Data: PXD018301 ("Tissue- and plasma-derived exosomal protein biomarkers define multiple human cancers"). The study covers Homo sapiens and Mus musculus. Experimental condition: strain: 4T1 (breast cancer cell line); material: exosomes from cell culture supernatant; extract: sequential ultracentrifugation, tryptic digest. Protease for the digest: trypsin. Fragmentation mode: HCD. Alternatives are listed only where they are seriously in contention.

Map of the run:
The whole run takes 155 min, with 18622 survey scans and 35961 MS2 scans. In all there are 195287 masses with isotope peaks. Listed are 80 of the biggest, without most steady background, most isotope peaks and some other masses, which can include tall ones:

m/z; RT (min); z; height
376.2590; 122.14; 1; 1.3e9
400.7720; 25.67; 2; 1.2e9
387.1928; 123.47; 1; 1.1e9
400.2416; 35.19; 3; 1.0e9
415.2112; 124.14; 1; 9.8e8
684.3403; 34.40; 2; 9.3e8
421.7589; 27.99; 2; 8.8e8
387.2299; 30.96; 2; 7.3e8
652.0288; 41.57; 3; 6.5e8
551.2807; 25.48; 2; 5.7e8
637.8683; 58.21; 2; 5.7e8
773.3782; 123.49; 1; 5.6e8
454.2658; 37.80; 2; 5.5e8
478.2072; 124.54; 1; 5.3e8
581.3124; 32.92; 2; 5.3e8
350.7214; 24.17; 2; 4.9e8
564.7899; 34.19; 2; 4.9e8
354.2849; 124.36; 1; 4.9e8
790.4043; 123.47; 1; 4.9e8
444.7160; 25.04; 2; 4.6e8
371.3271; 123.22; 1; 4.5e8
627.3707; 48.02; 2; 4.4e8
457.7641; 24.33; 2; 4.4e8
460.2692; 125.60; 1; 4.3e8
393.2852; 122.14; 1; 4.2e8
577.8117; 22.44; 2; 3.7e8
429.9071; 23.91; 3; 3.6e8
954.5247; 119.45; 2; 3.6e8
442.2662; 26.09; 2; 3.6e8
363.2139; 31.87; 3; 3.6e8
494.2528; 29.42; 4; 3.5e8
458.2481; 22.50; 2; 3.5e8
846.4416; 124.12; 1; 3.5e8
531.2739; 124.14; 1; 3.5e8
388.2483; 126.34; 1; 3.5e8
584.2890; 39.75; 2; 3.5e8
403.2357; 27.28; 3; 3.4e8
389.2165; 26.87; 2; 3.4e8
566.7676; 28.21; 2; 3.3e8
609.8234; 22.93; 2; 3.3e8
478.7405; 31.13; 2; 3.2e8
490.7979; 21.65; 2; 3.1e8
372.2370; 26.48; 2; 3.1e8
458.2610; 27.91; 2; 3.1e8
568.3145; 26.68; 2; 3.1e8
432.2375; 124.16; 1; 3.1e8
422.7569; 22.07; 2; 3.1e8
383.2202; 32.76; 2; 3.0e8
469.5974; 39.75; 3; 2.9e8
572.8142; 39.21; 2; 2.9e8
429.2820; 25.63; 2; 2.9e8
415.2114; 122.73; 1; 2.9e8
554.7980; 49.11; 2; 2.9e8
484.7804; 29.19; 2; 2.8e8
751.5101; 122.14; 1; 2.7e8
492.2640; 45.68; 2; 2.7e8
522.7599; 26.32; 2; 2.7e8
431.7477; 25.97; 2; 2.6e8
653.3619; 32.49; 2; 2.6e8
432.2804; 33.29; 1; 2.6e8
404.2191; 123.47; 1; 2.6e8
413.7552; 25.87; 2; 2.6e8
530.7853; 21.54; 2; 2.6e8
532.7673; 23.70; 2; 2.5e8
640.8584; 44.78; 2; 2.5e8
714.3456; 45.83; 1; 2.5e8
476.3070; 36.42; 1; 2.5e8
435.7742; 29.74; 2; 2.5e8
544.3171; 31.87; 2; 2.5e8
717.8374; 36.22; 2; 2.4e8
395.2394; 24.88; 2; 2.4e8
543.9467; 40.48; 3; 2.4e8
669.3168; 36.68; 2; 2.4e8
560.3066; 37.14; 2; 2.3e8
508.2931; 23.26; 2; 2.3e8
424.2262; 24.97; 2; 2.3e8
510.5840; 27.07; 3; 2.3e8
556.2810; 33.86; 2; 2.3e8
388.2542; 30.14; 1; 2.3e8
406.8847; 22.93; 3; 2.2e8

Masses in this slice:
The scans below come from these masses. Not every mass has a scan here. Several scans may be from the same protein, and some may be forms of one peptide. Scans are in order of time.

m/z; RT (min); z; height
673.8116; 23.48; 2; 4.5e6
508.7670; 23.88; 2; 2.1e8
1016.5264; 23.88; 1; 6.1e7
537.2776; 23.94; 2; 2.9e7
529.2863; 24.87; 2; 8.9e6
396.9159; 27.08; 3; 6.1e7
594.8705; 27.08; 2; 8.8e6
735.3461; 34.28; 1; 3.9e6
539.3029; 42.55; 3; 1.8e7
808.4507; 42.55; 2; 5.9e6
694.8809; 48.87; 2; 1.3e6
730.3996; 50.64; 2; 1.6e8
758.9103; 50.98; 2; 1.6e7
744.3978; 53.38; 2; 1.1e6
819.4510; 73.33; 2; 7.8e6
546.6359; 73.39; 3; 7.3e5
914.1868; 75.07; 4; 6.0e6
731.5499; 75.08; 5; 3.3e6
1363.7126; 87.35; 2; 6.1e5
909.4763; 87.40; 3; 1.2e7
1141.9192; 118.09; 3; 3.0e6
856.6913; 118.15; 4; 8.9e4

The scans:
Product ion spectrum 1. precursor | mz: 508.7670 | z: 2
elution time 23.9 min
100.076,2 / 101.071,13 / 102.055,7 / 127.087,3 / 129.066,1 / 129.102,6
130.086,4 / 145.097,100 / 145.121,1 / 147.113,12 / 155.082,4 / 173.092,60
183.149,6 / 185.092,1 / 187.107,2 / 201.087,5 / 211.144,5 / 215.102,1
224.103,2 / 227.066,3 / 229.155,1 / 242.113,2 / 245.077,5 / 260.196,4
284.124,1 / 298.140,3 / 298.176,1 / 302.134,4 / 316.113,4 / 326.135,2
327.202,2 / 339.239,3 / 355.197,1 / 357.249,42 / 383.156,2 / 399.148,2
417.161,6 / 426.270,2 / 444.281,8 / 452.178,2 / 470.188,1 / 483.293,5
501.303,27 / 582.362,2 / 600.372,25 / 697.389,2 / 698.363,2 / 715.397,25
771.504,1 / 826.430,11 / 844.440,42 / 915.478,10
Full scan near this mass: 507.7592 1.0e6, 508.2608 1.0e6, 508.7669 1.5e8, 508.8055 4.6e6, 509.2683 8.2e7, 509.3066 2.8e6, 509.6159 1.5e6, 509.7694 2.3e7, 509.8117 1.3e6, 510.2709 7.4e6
Call: TAEDVGSPLK (confident)
Assignments: {"102.055": "Imm-E", "129.102": "y1-H2O", "130.086": "y1-NH3", "145.097": "a2", "147.113": "y1", "155.082": "b2-H2O", "173.092": "b2", "183.149": "int(PL-CO)", "185.092": "int(SP)", "187.107": "int(DV-CO)", "201.087": "int(AE)", "211.144": "int(PL)", "215.102": "int(DV)", "224.103": "int(GSP-H2O)", "227.066": "int(ED-H2O)", "242.113": "int(GSP)", "245.077": "int(ED)", "260.196": "y2", "284.124": "b3-H2O", "298.176": "int(SPL)", "302.134": "b3", "316.113": "int(AED)", "339.239": "y3-H2O", "355.197": "int(GSPL)", "357.249": "y3", "399.148": "b4-H2O", "417.161": "b4", "426.270": "y4-H2O", "444.281": "y4", "483.293": "y5-H2O", "501.303": "y5", "582.362": "y6-H2O", "600.372": "y6", "697.389": "y7-H2O", "715.397": "y7", "826.430": "y8-H2O", "844.440": "y8", "915.478": "y9"}

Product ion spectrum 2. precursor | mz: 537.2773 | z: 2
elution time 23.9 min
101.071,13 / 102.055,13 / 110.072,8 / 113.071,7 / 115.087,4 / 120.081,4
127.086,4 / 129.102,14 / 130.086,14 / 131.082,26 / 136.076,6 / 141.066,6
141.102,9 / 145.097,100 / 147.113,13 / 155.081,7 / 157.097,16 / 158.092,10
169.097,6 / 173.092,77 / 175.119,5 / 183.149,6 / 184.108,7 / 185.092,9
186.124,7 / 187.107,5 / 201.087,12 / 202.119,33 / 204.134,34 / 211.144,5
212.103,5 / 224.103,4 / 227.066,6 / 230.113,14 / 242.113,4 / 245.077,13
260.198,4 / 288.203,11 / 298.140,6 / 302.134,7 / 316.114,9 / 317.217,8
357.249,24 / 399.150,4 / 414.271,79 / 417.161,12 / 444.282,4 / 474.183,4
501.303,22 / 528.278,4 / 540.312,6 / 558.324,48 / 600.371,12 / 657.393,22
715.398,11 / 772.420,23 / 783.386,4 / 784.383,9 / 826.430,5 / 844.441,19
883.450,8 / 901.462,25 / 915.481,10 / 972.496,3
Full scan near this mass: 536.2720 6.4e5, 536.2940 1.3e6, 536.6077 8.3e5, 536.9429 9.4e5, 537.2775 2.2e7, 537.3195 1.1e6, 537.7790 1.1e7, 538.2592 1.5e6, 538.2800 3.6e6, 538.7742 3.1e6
Against scan 1, the neutral mass is about 57.02 Da heavier. Shared peaks include scan 1's b2, b3 and b4. Moved by the same mass: scan 1's y1 to 204.134, y2 to 317.217, y3 to 414.271, y4 to 501.303, y5 to 558.324.
Call: TAEDVGSPLK(cam) (possible)
Assignments: {"102.055": "Imm-E", "129.102": "int(VG-CO)", "145.097": "a2", "155.081": "b2-H2O", "157.097": "int(VG)", "173.092": "b2", "183.149": "int(PL-CO)", "185.092": "int(SP)", "186.124": "y1-H2O", "187.107": "y1-NH3", "201.087": "int(AE)", "204.134": "y1", "211.144": "int(PL)", "224.103": "int(GSP-H2O)", "227.066": "int(ED-H2O)", "242.113": "int(GSP)", "245.077": "int(ED)", "302.134": "b3", "316.114": "int(AED)", "317.217": "y2", "399.150": "b4-H2O", "414.271": "y3", "417.161": "b4", "501.303": "y4", "540.312": "y5-H2O", "558.324": "y5", "657.393": "y6", "772.420": "y7", "883.450": "y8-H2O", "901.462": "y8", "972.496": "y9"}

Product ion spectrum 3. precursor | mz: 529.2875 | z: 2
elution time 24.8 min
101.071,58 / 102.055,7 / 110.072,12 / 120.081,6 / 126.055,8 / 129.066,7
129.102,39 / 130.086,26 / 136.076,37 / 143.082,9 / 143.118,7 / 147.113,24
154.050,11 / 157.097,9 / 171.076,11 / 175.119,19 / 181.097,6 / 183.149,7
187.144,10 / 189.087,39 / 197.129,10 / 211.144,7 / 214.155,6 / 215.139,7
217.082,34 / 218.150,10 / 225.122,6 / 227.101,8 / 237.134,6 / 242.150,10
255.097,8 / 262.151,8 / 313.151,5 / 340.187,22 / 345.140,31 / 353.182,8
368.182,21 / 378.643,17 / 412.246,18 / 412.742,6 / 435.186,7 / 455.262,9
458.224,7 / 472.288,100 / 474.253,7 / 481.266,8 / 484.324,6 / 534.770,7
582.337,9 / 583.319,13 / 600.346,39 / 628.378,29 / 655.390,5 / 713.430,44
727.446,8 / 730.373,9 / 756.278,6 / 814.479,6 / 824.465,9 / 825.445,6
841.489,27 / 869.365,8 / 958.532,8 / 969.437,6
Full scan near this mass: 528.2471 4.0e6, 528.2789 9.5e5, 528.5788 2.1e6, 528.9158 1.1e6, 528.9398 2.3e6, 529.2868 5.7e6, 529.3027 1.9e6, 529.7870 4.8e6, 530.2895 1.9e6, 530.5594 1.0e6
Call: SEQLQPLSR (confident)
Assignments: {"101.071": "Imm-Q", "102.055": "Imm-E", "175.119": "y1", "183.149": "int(PL-CO)", "189.087": "a2", "211.144": "int(PL)", "214.155": "int(QL-CO)", "217.082": "b2", "242.150": "int(QL)", "262.151": "y2", "345.140": "b3", "412.246": "y7-H2O^2", "455.262": "y4-NH3", "458.224": "b4", "472.288": "y4", "582.337": "y5-H2O", "583.319": "y5-NH3", "600.346": "y5", "713.430": "y6", "824.465": "y7-NH3", "841.489": "y7"}

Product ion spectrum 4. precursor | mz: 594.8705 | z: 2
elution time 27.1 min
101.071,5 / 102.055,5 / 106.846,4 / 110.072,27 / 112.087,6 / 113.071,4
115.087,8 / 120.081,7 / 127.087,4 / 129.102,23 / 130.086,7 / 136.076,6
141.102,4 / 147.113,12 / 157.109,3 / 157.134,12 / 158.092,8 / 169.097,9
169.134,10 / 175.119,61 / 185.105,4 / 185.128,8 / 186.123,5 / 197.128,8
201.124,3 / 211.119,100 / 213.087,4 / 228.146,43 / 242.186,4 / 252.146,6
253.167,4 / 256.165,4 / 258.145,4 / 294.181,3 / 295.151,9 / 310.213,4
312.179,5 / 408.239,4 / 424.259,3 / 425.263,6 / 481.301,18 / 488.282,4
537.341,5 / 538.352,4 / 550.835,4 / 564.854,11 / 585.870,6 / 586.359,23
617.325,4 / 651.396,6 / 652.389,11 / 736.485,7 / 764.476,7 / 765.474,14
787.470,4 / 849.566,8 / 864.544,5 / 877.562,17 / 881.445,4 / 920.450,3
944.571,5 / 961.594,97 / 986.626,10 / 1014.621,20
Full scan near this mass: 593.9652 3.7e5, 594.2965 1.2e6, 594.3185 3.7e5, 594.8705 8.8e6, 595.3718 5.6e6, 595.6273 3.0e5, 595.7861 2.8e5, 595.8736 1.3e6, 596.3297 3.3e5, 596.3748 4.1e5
Call: ARPVINILHR (confident)
Assignments: {"110.072": "Imm-H", "112.087": "Imm-R-NH3", "157.109": "y1-H2O", "158.092": "y1-NH3", "169.134": "int(PV-CO)", "175.119": "y1", "197.128": "int(PV)", "211.119": "b2-NH3", "228.146": "b2", "295.151": "y2-NH3", "310.213": "int(PVI)", "312.179": "y2", "408.239": "y3-NH3", "425.263": "y3", "481.301": "y8^2", "537.341": "int(PVINI)", "538.352": "y4", "550.835": "y9-NH3^2", "585.870": "prec-H2O^2", "586.359": "prec-NH3^2", "651.396": "b6", "652.389": "y5", "736.485": "a7", "764.476": "b7", "765.474": "y6", "849.566": "a8", "864.544": "y7", "877.562": "b8", "944.571": "y8-NH3", "961.594": "y8", "986.626": "a9", "1014.621": "b9"}

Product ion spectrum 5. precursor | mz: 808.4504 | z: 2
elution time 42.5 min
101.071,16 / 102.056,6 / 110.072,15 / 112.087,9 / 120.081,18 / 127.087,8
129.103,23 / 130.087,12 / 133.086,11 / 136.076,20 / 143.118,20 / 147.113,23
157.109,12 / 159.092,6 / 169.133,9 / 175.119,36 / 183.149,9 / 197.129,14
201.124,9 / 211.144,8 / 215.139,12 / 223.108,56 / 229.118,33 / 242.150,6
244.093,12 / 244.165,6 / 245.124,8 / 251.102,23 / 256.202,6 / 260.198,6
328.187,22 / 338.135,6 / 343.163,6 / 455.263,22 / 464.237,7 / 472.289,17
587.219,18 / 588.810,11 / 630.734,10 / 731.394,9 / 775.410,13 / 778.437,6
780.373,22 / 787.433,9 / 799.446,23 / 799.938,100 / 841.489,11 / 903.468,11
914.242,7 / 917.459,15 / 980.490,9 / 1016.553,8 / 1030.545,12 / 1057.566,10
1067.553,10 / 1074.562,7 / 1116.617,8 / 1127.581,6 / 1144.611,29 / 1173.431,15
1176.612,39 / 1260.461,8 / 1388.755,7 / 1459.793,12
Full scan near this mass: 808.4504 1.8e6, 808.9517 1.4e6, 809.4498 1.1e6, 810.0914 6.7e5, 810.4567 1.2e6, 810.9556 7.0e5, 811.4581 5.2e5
Relative to scan 3, the neutral mass is about 558.33 Da heavier. Recurring here: that scan's y1, y4 and y7. Moved by the same mass: scan 3's b2 to 775.410 (b7 here), b3 to 903.468 (b8 here), b4 to 1016.553 (b9 here).
Call: RAAFLSEQLQPLSR (confident)
Assignments: {"101.071": "Imm-Q", "102.056": "Imm-E", "112.087": "Imm-R-NH3", "120.081": "Imm-F", "157.109": "y1-H2O", "175.119": "y1", "245.124": "y2-NH3", "455.263": "y4-NH3", "472.289": "y4", "775.410": "b7", "799.446": "prec-H2O^2", "799.938": "prec-NH3^2", "841.489": "y7", "903.468": "b8", "1016.553": "b9", "1057.566": "y9", "1116.617": "a10", "1127.581": "b10-NH3", "1144.611": "b10", "1388.755": "y12", "1459.793": "y13"}

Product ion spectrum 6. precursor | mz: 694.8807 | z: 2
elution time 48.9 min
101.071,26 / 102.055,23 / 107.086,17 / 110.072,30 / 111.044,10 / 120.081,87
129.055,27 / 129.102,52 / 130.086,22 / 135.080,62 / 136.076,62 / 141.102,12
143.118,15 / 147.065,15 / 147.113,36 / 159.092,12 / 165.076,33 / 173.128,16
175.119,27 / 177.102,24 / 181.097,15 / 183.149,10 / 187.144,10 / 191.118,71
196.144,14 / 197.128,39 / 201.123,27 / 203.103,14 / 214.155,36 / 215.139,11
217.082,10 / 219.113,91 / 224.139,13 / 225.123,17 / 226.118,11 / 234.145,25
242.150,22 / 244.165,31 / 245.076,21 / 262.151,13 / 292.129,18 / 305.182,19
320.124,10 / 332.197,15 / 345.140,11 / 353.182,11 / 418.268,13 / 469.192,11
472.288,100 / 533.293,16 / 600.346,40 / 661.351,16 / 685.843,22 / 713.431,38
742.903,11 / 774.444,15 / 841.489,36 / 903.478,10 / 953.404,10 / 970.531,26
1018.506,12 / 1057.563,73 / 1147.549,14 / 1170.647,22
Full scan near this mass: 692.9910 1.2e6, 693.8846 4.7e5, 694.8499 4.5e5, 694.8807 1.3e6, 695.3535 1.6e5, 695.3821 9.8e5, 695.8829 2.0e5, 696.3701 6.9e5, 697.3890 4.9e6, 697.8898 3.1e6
Against scan 5, this peptide measures about 227.14 Da lighter. Recurring here: scan 5's y1, y4, y7 and y9.
Call: AFLSEQLQPLSR (confident)
Assignments: {"101.071": "Imm-Q", "102.055": "Imm-E", "120.081": "Imm-F", "175.119": "y1", "191.118": "a2", "219.113": "b2", "262.151": "y2", "332.197": "b3", "345.140": "int(SEQ)", "472.288": "y4", "600.346": "y5", "713.431": "y6", "841.489": "y7", "970.531": "y8", "1057.563": "y9", "1170.647": "y10"}

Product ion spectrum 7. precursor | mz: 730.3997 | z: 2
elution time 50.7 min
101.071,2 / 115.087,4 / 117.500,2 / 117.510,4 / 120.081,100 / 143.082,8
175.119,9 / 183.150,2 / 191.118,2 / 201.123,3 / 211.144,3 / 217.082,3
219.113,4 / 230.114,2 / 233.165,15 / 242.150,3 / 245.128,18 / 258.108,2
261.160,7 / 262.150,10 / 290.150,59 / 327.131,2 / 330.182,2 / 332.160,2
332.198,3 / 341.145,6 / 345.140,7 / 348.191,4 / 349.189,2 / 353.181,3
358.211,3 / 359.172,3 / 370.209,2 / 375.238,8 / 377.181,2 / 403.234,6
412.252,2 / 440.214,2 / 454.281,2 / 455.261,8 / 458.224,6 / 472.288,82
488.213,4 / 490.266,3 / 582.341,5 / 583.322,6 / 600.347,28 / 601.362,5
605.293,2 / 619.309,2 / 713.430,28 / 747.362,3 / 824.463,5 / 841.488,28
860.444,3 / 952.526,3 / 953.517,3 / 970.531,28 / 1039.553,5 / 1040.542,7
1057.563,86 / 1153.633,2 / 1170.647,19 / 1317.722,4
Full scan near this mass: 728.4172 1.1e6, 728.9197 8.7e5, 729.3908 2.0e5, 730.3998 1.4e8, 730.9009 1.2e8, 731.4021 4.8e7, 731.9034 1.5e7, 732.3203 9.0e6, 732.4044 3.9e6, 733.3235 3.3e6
Compared with scan 6, the neutral mass is about 71.04 Da heavier. Recurring here: scan 6's y2, y4, y5, y6, y7, y8, y9 and y10. Shifted by that mass: scan 6's b2 to 290.150 (b3 here), b3 to 403.234 (b4 here).
Call: AAFLSEQLQPLSR (confident)
Assignments: {"101.071": "Imm-Q", "115.087": "a2", "120.081": "Imm-F", "143.082": "b2", "175.119": "y1", "183.150": "int(PL-CO)", "191.118": "int(AF-CO)", "201.123": "int(LS)", "211.144": "int(PL)", "217.082": "int(SE)", "219.113": "int(AF)", "230.114": "int(EQ-CO)", "233.165": "int(FL-CO)", "242.150": "int(QL)", "258.108": "int(EQ)", "261.160": "int(FL)", "262.150": "y2", "290.150": "b3", "327.131": "int(SEQ-H2O)", "330.182": "int(FLS-H2O)", "332.198": "int(AFL)", "345.140": "int(SEQ)", "348.191": "int(FLS)", "358.211": "y3-NH3", "370.209": "int(QLQ)", "375.238": "y3", "403.234": "b4", "454.281": "y4-H2O", "455.261": "y4-NH3", "458.224": "int(LSEQ)", "472.288": "y4", "490.266": "b5", "582.341": "y5-H2O", "583.322": "y5-NH3", "600.347": "y5", "619.309": "b6", "713.430": "y6", "747.362": "b7", "824.463": "y7-NH3", "841.488": "y7", "860.444": "b8", "952.526": "y8-H2O", "970.531": "y8", "1039.553": "y9-H2O", "1040.542": "y9-NH3", "1057.563": "y9", "1170.647": "y10", "1317.722": "y11"}

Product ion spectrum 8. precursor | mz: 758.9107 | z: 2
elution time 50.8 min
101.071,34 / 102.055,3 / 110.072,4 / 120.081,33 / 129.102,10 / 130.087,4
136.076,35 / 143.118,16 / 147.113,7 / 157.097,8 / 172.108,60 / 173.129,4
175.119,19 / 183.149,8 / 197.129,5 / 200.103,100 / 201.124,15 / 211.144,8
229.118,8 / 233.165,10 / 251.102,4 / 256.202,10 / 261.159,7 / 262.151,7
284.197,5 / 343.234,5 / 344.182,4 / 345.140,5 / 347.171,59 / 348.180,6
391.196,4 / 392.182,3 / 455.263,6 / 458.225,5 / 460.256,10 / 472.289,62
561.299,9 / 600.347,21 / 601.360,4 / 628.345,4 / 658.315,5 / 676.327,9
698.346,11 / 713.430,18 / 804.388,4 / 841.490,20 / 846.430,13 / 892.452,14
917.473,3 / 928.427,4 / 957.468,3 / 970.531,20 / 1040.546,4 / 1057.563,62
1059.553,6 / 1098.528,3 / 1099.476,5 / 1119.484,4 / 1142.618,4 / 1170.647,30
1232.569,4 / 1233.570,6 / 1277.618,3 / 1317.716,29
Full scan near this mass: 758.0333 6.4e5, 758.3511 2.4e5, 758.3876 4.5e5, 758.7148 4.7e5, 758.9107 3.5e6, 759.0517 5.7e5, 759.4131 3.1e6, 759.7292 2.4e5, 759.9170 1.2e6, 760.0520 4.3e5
Against scan 7, the neutral mass is about 57.02 Da heavier. The peaks in common include scan 7's y4, y5, y6, y7, y8, y9, y10 and y11. Shifted by that mass: that scan's b2 to 200.103, b3 to 347.171, b4 to 460.256, b6 to 676.327, b7 to 804.388.
Call: (cam)-AAFLSEQLQPLSR (likely)
Assignments: {"101.071": "a1", "102.055": "Imm-E", "120.081": "Imm-F", "172.108": "a2", "173.129": "int(LS-CO)", "175.119": "y1", "183.149": "int(PL-CO)", "200.103": "b2", "201.124": "int(LS)", "211.144": "int(PL)", "233.165": "int(FL-CO)", "261.159": "int(FL)", "262.151": "y2", "345.140": "int(SEQ)", "347.171": "b3", "455.263": "y4-NH3", "458.225": "int(LSEQ)", "460.256": "b4", "472.289": "y4", "600.347": "y5", "658.315": "b6-H2O", "676.327": "b6", "713.430": "y6", "804.388": "b7", "841.490": "y7", "917.473": "b8", "970.531": "y8", "1040.546": "y9-NH3", "1057.563": "y9", "1170.647": "y10", "1317.716": "y11"}

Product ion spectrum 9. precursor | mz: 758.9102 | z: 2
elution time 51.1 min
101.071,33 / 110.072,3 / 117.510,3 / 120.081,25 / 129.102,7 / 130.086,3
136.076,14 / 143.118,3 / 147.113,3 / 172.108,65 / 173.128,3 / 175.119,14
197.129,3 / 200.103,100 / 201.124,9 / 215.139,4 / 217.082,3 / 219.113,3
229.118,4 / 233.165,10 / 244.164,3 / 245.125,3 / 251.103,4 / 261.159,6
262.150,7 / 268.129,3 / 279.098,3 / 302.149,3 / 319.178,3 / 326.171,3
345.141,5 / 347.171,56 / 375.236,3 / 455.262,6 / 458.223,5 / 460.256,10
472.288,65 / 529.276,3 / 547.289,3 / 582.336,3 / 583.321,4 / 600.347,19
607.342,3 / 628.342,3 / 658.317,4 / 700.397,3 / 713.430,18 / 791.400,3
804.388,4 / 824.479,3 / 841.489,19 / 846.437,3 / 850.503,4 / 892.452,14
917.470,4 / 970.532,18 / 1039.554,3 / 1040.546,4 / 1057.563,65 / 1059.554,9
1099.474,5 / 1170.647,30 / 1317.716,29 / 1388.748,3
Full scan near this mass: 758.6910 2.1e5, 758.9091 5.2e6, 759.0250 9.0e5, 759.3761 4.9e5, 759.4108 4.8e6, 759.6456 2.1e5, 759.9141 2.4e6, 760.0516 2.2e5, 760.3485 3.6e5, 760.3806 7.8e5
Against scan 7, this peptide measures about 57.02 Da heavier. Shared peaks include that scan's y4, y5, y6, y7, y8, y9, y10 and y11. Moved by the same mass: that scan's b2 to 200.103, b3 to 347.171, b4 to 460.256, b5 to 547.289, b7 to 804.388.
Call: (cam)-AAFLSEQLQPLSR (probable)
Assignments: {"101.071": "a1", "120.081": "Imm-F", "172.108": "a2", "173.128": "int(LS-CO)", "175.119": "y1", "200.103": "b2", "201.124": "int(LS)", "217.082": "int(SE)", "219.113": "int(AF)", "233.165": "int(FL-CO)", "245.125": "y2-NH3", "261.159": "int(FL)", "262.150": "y2", "319.178": "a3", "345.141": "int(SEQ)", "347.171": "b3", "375.236": "y3", "455.262": "y4-NH3", "458.223": "int(LSEQ)", "460.256": "b4", "472.288": "y4", "547.289": "b5", "582.336": "y5-H2O", "583.321": "y5-NH3", "600.347": "y5", "658.317": "b6-H2O", "713.430": "y6", "804.388": "b7", "841.489": "y7", "917.470": "b8", "970.532": "y8", "1039.554": "y9-H2O", "1040.546": "y9-NH3", "1057.563": "y9", "1170.647": "y10", "1317.716": "y11", "1388.748": "y12"}

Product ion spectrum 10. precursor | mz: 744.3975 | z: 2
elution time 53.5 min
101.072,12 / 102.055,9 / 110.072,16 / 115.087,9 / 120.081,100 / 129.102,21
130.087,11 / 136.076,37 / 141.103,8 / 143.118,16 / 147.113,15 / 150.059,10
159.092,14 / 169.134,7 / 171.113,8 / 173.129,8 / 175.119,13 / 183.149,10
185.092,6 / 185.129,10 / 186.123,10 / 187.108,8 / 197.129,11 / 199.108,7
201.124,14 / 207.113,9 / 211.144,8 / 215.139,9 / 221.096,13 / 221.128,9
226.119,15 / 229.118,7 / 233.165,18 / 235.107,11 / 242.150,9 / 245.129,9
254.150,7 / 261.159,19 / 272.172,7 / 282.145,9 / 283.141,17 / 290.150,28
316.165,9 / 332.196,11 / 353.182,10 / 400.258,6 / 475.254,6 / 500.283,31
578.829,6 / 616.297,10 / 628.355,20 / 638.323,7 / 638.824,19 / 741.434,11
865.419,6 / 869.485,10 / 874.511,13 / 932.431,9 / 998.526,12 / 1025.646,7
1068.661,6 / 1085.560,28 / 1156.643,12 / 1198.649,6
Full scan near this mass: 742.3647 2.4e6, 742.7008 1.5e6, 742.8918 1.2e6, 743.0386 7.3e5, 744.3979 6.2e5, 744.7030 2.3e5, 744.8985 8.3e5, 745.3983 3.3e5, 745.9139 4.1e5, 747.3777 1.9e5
Call: AAFLSEQLQPLS(fo)R (possible)
Assignments: {"101.072": "Imm-Q", "102.055": "Imm-E", "115.087": "a2", "120.081": "Imm-F", "175.119": "y1", "290.150": "b3", "332.196": "int(AFL)", "500.283": "y4", "869.485": "y7", "998.526": "y8", "1085.560": "b10", "1198.649": "b11"}

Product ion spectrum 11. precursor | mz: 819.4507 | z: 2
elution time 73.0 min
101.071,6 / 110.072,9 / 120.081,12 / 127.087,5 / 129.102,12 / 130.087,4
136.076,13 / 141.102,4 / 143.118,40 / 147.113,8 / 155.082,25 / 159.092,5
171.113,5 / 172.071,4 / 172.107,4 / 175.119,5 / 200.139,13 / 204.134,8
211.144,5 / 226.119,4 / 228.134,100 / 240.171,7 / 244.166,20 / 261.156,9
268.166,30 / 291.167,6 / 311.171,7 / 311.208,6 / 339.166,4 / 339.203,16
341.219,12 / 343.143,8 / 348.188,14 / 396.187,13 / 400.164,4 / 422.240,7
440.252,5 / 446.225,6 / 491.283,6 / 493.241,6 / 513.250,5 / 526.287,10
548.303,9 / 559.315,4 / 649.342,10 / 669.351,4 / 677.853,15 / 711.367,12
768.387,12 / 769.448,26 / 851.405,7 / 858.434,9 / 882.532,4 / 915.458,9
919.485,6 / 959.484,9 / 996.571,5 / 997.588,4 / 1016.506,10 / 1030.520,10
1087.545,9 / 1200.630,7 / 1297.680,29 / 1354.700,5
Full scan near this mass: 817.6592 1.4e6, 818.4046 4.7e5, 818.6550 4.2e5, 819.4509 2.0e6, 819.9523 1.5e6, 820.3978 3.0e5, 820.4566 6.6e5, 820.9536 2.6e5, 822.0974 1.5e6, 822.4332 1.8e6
Call: (cam)-LGLPGLATFGYSLSGK (probable)
Assignments: {"120.081": "Imm-F", "127.087": "int(PG-CO)", "129.102": "y1-H2O", "130.087": "y1-NH3", "136.076": "Imm-Y", "143.118": "a1", "147.113": "y1", "155.082": "int(PG)", "171.113": "b1", "200.139": "a2", "204.134": "y2", "211.144": "int(LP)", "228.134": "b2", "268.166": "int(GLP)", "291.167": "y3", "339.203": "int(PGLA)", "341.219": "b3", "440.252": "int(PGLAT)", "491.283": "y5", "649.342": "y13^2", "711.367": "y7", "858.434": "y8", "959.484": "y9", "1030.520": "y10", "1200.630": "y12", "1297.680": "y13"}

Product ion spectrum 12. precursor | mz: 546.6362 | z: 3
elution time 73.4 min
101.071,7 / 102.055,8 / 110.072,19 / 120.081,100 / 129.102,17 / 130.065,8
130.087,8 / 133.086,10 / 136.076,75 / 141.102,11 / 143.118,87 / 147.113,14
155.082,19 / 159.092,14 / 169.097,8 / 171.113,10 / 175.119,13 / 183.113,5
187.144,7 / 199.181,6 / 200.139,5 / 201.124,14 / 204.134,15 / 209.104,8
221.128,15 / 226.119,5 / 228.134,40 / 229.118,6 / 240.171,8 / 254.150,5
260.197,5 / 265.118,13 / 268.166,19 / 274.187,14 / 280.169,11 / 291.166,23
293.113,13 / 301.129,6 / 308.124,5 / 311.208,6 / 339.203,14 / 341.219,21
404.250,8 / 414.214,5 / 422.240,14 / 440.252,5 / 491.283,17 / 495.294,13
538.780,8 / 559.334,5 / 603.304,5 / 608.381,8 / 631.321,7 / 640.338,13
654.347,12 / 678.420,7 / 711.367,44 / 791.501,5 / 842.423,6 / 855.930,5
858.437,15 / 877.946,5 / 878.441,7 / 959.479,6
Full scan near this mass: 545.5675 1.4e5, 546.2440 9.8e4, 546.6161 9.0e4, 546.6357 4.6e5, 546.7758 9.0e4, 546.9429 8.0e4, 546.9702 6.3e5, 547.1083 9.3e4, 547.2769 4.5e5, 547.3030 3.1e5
The same neutral mass as scan 11, in a different charge state and at about the same time. Recurring here: that scan's b3, y1, y2, y3, y5, y7, y8 and y9.
Call: (cam)-LGLPGLATFGYSLSGK (probable)
Assignments: {"120.081": "Imm-F", "129.102": "y1-H2O", "130.087": "y1-NH3", "136.076": "Imm-Y", "143.118": "a1", "147.113": "y1", "155.082": "int(PG)", "171.113": "b1", "183.113": "int(SL-H2O)", "200.139": "a2", "201.124": "int(SL)", "204.134": "y2", "228.134": "b2", "268.166": "int(GLP)", "291.166": "y3", "308.124": "int(GYS)", "339.203": "int(PGLA)", "341.219": "b3", "404.250": "y4", "440.252": "int(PGLAT)", "491.283": "y5", "495.294": "b5", "608.381": "b6", "640.338": "y13-H2O^2", "654.347": "y6", "711.367": "y7", "858.437": "y8", "959.479": "y9"}

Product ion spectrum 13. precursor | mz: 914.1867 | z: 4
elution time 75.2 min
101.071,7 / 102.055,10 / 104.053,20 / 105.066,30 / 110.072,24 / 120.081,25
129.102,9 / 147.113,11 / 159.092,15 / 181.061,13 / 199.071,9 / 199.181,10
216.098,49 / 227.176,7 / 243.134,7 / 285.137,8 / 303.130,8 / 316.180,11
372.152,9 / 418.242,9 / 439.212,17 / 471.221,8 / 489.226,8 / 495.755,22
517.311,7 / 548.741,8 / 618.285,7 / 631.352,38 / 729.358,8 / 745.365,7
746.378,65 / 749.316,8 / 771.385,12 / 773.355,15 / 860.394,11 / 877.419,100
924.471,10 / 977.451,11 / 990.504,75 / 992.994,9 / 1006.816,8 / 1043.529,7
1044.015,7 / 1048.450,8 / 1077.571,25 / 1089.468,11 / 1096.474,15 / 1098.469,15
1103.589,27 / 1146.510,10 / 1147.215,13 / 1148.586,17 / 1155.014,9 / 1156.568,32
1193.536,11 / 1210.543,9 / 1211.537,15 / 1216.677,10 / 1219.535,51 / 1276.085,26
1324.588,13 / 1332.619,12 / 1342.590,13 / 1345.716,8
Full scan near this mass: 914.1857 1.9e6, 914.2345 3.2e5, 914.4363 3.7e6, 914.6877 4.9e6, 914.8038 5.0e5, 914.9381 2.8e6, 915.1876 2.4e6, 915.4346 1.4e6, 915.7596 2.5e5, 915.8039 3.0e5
Call: SQSSVFHGFFSMPETHC(cam)QTLELLLMDNVRDK (confident)
Assignments: {"101.071": "Imm-Q", "102.055": "Imm-E", "104.053": "Imm-M", "110.072": "Imm-H", "120.081": "Imm-F", "129.102": "y1-H2O", "147.113": "y1", "199.071": "b2-NH3", "199.181": "int(LL-CO)", "216.098": "b2", "227.176": "int(LL)", "243.134": "int(LE)", "285.137": "int(FH)", "303.130": "b3", "316.180": "y5^2", "372.152": "b4-H2O", "418.242": "y3", "439.212": "y7^2", "471.221": "b5-H2O", "489.226": "b5", "495.755": "y8^2", "517.311": "y4", "618.285": "b6-H2O", "631.352": "y5", "729.358": "y6-NH3", "745.365": "a7", "746.378": "y6", "771.385": "y19^3", "773.355": "b7", "860.394": "y7-NH3", "877.419": "y7", "924.471": "y15^2", "977.451": "b9", "990.504": "y8", "992.994": "y16^2", "1006.816": "y25^3", "1043.529": "y17^2", "1089.468": "b19-H2O^2", "1098.469": "b19^2", "1103.589": "y9", "1146.510": "b20-NH3^2", "1155.014": "b20^2", "1156.568": "y19^2", "1193.536": "b11-H2O", "1211.537": "b11", "1216.677": "y10", "1219.535": "b21^2", "1276.085": "b22^2", "1324.588": "b12-H2O", "1332.619": "b23^2", "1342.590": "b12", "1345.716": "y11"}

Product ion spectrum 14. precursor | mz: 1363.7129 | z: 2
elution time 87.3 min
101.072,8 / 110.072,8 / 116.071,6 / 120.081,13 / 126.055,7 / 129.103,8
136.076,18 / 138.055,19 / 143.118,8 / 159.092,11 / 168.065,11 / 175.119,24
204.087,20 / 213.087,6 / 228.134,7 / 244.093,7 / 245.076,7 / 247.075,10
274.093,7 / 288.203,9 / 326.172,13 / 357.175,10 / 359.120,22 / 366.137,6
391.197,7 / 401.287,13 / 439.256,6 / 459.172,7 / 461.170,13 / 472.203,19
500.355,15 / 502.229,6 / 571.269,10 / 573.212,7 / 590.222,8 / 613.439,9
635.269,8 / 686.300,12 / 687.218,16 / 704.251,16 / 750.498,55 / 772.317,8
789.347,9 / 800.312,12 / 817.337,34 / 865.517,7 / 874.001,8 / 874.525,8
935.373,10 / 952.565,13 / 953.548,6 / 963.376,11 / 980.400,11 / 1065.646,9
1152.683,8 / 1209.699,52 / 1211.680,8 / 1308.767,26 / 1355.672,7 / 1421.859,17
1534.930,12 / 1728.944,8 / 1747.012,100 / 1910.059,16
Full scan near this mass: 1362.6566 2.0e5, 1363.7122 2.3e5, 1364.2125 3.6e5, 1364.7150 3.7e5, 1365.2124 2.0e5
Call: MDVDENLYPDLLVGSLSDHIVLLR (confident)
Assignments: {"110.072": "Imm-H", "136.076": "Imm-Y", "175.119": "y1", "213.087": "int(PD)", "228.134": "int(NL)", "244.093": "int(EN)", "245.076": "int(DE)", "247.075": "b2", "288.203": "y2", "326.172": "int(PDL)", "357.175": "int(ENL)", "359.120": "int(DEN)", "391.197": "int(NLY)", "401.287": "y3", "439.256": "int(PDLL)", "459.172": "int(DVDE)", "461.170": "b4", "472.203": "int(DENL)", "500.355": "y4", "590.222": "b5", "613.439": "y5", "687.218": "b6-NH3", "704.251": "b6", "750.498": "y6", "789.347": "a7", "800.312": "b7-NH3", "817.337": "b7", "865.517": "y7", "874.001": "y16^2", "952.565": "y8", "963.376": "b8-NH3", "980.400": "b8", "1065.646": "y9", "1152.683": "y10", "1209.699": "y11", "1308.767": "y12", "1421.859": "y13", "1534.930": "y14", "1747.012": "y16", "1910.059": "y17"}

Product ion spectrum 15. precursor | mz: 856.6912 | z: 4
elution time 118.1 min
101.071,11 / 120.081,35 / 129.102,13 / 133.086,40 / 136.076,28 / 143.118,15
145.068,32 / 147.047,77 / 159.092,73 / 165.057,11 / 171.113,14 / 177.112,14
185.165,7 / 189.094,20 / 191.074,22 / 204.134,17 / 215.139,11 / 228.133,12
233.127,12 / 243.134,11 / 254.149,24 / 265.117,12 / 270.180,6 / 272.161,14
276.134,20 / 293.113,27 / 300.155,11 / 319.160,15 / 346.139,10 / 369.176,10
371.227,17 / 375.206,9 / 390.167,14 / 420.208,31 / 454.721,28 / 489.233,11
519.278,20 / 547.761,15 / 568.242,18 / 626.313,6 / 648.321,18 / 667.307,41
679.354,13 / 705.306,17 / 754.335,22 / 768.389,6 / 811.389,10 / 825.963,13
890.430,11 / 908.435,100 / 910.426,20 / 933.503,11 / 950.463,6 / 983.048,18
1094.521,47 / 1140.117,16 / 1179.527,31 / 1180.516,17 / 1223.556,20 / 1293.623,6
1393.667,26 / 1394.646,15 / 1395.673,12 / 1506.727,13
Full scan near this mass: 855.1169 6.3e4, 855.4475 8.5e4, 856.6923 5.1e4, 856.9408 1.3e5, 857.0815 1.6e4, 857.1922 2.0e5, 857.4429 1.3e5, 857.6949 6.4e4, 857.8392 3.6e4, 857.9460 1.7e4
Call: YEFQVSPVGDGLAALGTLVLGLEWPYEVTN(deam)GK (confident)
Assignments: {"101.071": "Imm-Q", "120.081": "Imm-F", "129.102": "y1-H2O", "136.076": "Imm-Y", "143.118": "int(GL-CO)", "159.092": "Imm-W", "171.113": "int(GL)", "204.134": "y2", "215.139": "int(TL)", "228.133": "int(QV)", "243.134": "int(LE)", "254.149": "int(PVG)", "265.117": "a2", "270.180": "int(VLG)", "272.161": "int(LGT)", "276.134": "int(FQ)", "293.113": "b2", "300.155": "int(GLE)", "319.160": "y3", "369.176": "int(PVGD)", "371.227": "int(GTLV)", "390.167": "int(PYE)", "420.208": "y4", "454.721": "y8^2", "489.233": "int(PYEV)", "519.278": "y5", "547.761": "y9^2", "568.242": "b4", "648.321": "y6", "667.307": "b5", "705.306": "int(PYEVTN(deam))", "754.335": "b6", "811.389": "y7", "890.430": "y8-H2O", "908.435": "y8", "950.463": "b8", "1094.521": "y9", "1179.527": "b11", "1223.556": "y10", "1393.667": "y12", "1506.727": "y13"}

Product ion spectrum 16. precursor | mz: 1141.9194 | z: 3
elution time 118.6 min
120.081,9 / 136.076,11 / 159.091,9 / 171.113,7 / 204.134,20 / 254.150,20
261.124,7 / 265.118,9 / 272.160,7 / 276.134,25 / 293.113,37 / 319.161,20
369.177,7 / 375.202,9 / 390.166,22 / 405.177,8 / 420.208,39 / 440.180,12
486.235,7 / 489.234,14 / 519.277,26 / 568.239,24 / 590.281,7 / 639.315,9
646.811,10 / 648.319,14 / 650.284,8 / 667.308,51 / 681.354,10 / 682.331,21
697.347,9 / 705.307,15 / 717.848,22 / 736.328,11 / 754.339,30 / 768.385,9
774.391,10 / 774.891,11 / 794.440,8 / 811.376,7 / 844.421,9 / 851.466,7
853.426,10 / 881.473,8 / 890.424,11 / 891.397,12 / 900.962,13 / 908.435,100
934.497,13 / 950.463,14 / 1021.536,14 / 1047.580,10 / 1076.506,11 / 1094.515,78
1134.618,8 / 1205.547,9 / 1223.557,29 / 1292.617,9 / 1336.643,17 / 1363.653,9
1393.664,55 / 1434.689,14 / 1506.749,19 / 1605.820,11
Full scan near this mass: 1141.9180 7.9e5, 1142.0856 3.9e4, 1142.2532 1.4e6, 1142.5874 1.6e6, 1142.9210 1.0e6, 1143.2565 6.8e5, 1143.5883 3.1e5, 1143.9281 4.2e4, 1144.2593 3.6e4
The same neutral mass as scan 15, in a different charge state and at about the same time. Shared peaks include scan 15's y5, y6, y7, y8, y9, y10, y12 and y13.
Call: YEFQVSPVGDGLAALGTLVLGLEWPYEVTN(deam)GK (confident)
Assignments: {"120.081": "Imm-F", "136.076": "Imm-Y", "159.091": "Imm-W", "171.113": "int(GL)", "204.134": "y2", "254.150": "int(PVG)", "261.124": "int(PY)", "265.118": "a2", "272.160": "int(LGT)", "276.134": "int(FQ)", "293.113": "b2", "319.161": "y3", "369.177": "int(PVGD)", "375.202": "int(FQV)", "390.166": "int(PYE)", "405.177": "int(EFQ)", "420.208": "y4", "440.180": "b3", "486.235": "int(GLEW)", "489.234": "int(PYEV)", "519.277": "y5", "568.239": "b4", "590.281": "int(PYEVT)", "639.315": "a5", "648.319": "y6", "650.284": "b5-NH3", "667.308": "b5", "705.307": "int(PYEVTN(deam))", "736.328": "b6-H2O", "754.339": "b6", "811.376": "y7", "890.424": "y8-H2O", "908.435": "y8", "950.463": "b8", "1076.506": "y9-H2O", "1094.515": "y9", "1205.547": "y10-H2O", "1223.557": "y10", "1292.617": "b12", "1336.643": "y11", "1363.653": "b13", "1393.664": "y12", "1434.689": "b14", "1506.749": "y13", "1605.820": "y14"}

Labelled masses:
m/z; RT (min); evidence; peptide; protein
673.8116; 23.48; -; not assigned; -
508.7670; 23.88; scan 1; TAEDVGSPLK; Itga3
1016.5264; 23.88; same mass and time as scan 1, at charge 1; TAEDVGSPLK; Itga3
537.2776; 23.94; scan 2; TAEDVGSPLK(cam) (uncertain); Itga3, if the peptide is right
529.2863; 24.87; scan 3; SEQLQPLSR; Itga3
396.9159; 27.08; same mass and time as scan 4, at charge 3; ARPVINILHR; Itga3
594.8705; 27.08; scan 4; ARPVINILHR; Itga3
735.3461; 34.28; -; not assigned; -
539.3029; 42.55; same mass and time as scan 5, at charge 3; RAAFLSEQLQPLSR; Itga3
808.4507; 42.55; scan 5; RAAFLSEQLQPLSR; Itga3
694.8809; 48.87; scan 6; AFLSEQLQPLSR; Itga3
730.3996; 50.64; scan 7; AAFLSEQLQPLSR; Itga3
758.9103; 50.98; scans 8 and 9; (cam)-AAFLSEQLQPLSR; Itga3
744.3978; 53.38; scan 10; AAFLSEQLQPLS(fo)R (only a guess); Itga3, if the peptide is right
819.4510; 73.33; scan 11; (cam)-LGLPGLATFGYSLSGK; Itga3
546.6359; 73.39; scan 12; (cam)-LGLPGLATFGYSLSGK; Itga3
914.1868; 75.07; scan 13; SQSSVFHGFFSMPETHC(cam)QTLELLLMDNVRDK; Itga3
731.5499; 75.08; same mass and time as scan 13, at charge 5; SQSSVFHGFFSMPETHC(cam)QTLELLLMDNVRDK; Itga3
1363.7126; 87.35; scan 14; MDVDENLYPDLLVGSLSDHIVLLR; Itga3
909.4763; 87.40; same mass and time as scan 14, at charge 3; MDVDENLYPDLLVGSLSDHIVLLR; Itga3
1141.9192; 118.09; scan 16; YEFQVSPVGDGLAALGTLVLGLEWPYEVTN(deam)GK; Itga3
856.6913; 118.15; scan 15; YEFQVSPVGDGLAALGTLVLGLEWPYEVTN(deam)GK; Itga3

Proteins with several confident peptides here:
- Scans 1, 3, 4, 5, 6, 7, 9, 11, 12, 13, 14, 15 and 16: 10 peptides of Integrin alpha-3 (Itga3, Q62470). These scans cover residues 423-472, 535-565, 629-642 and 789-830 of its 1053 residues. Scans 2, 8 and 10 may belong here too.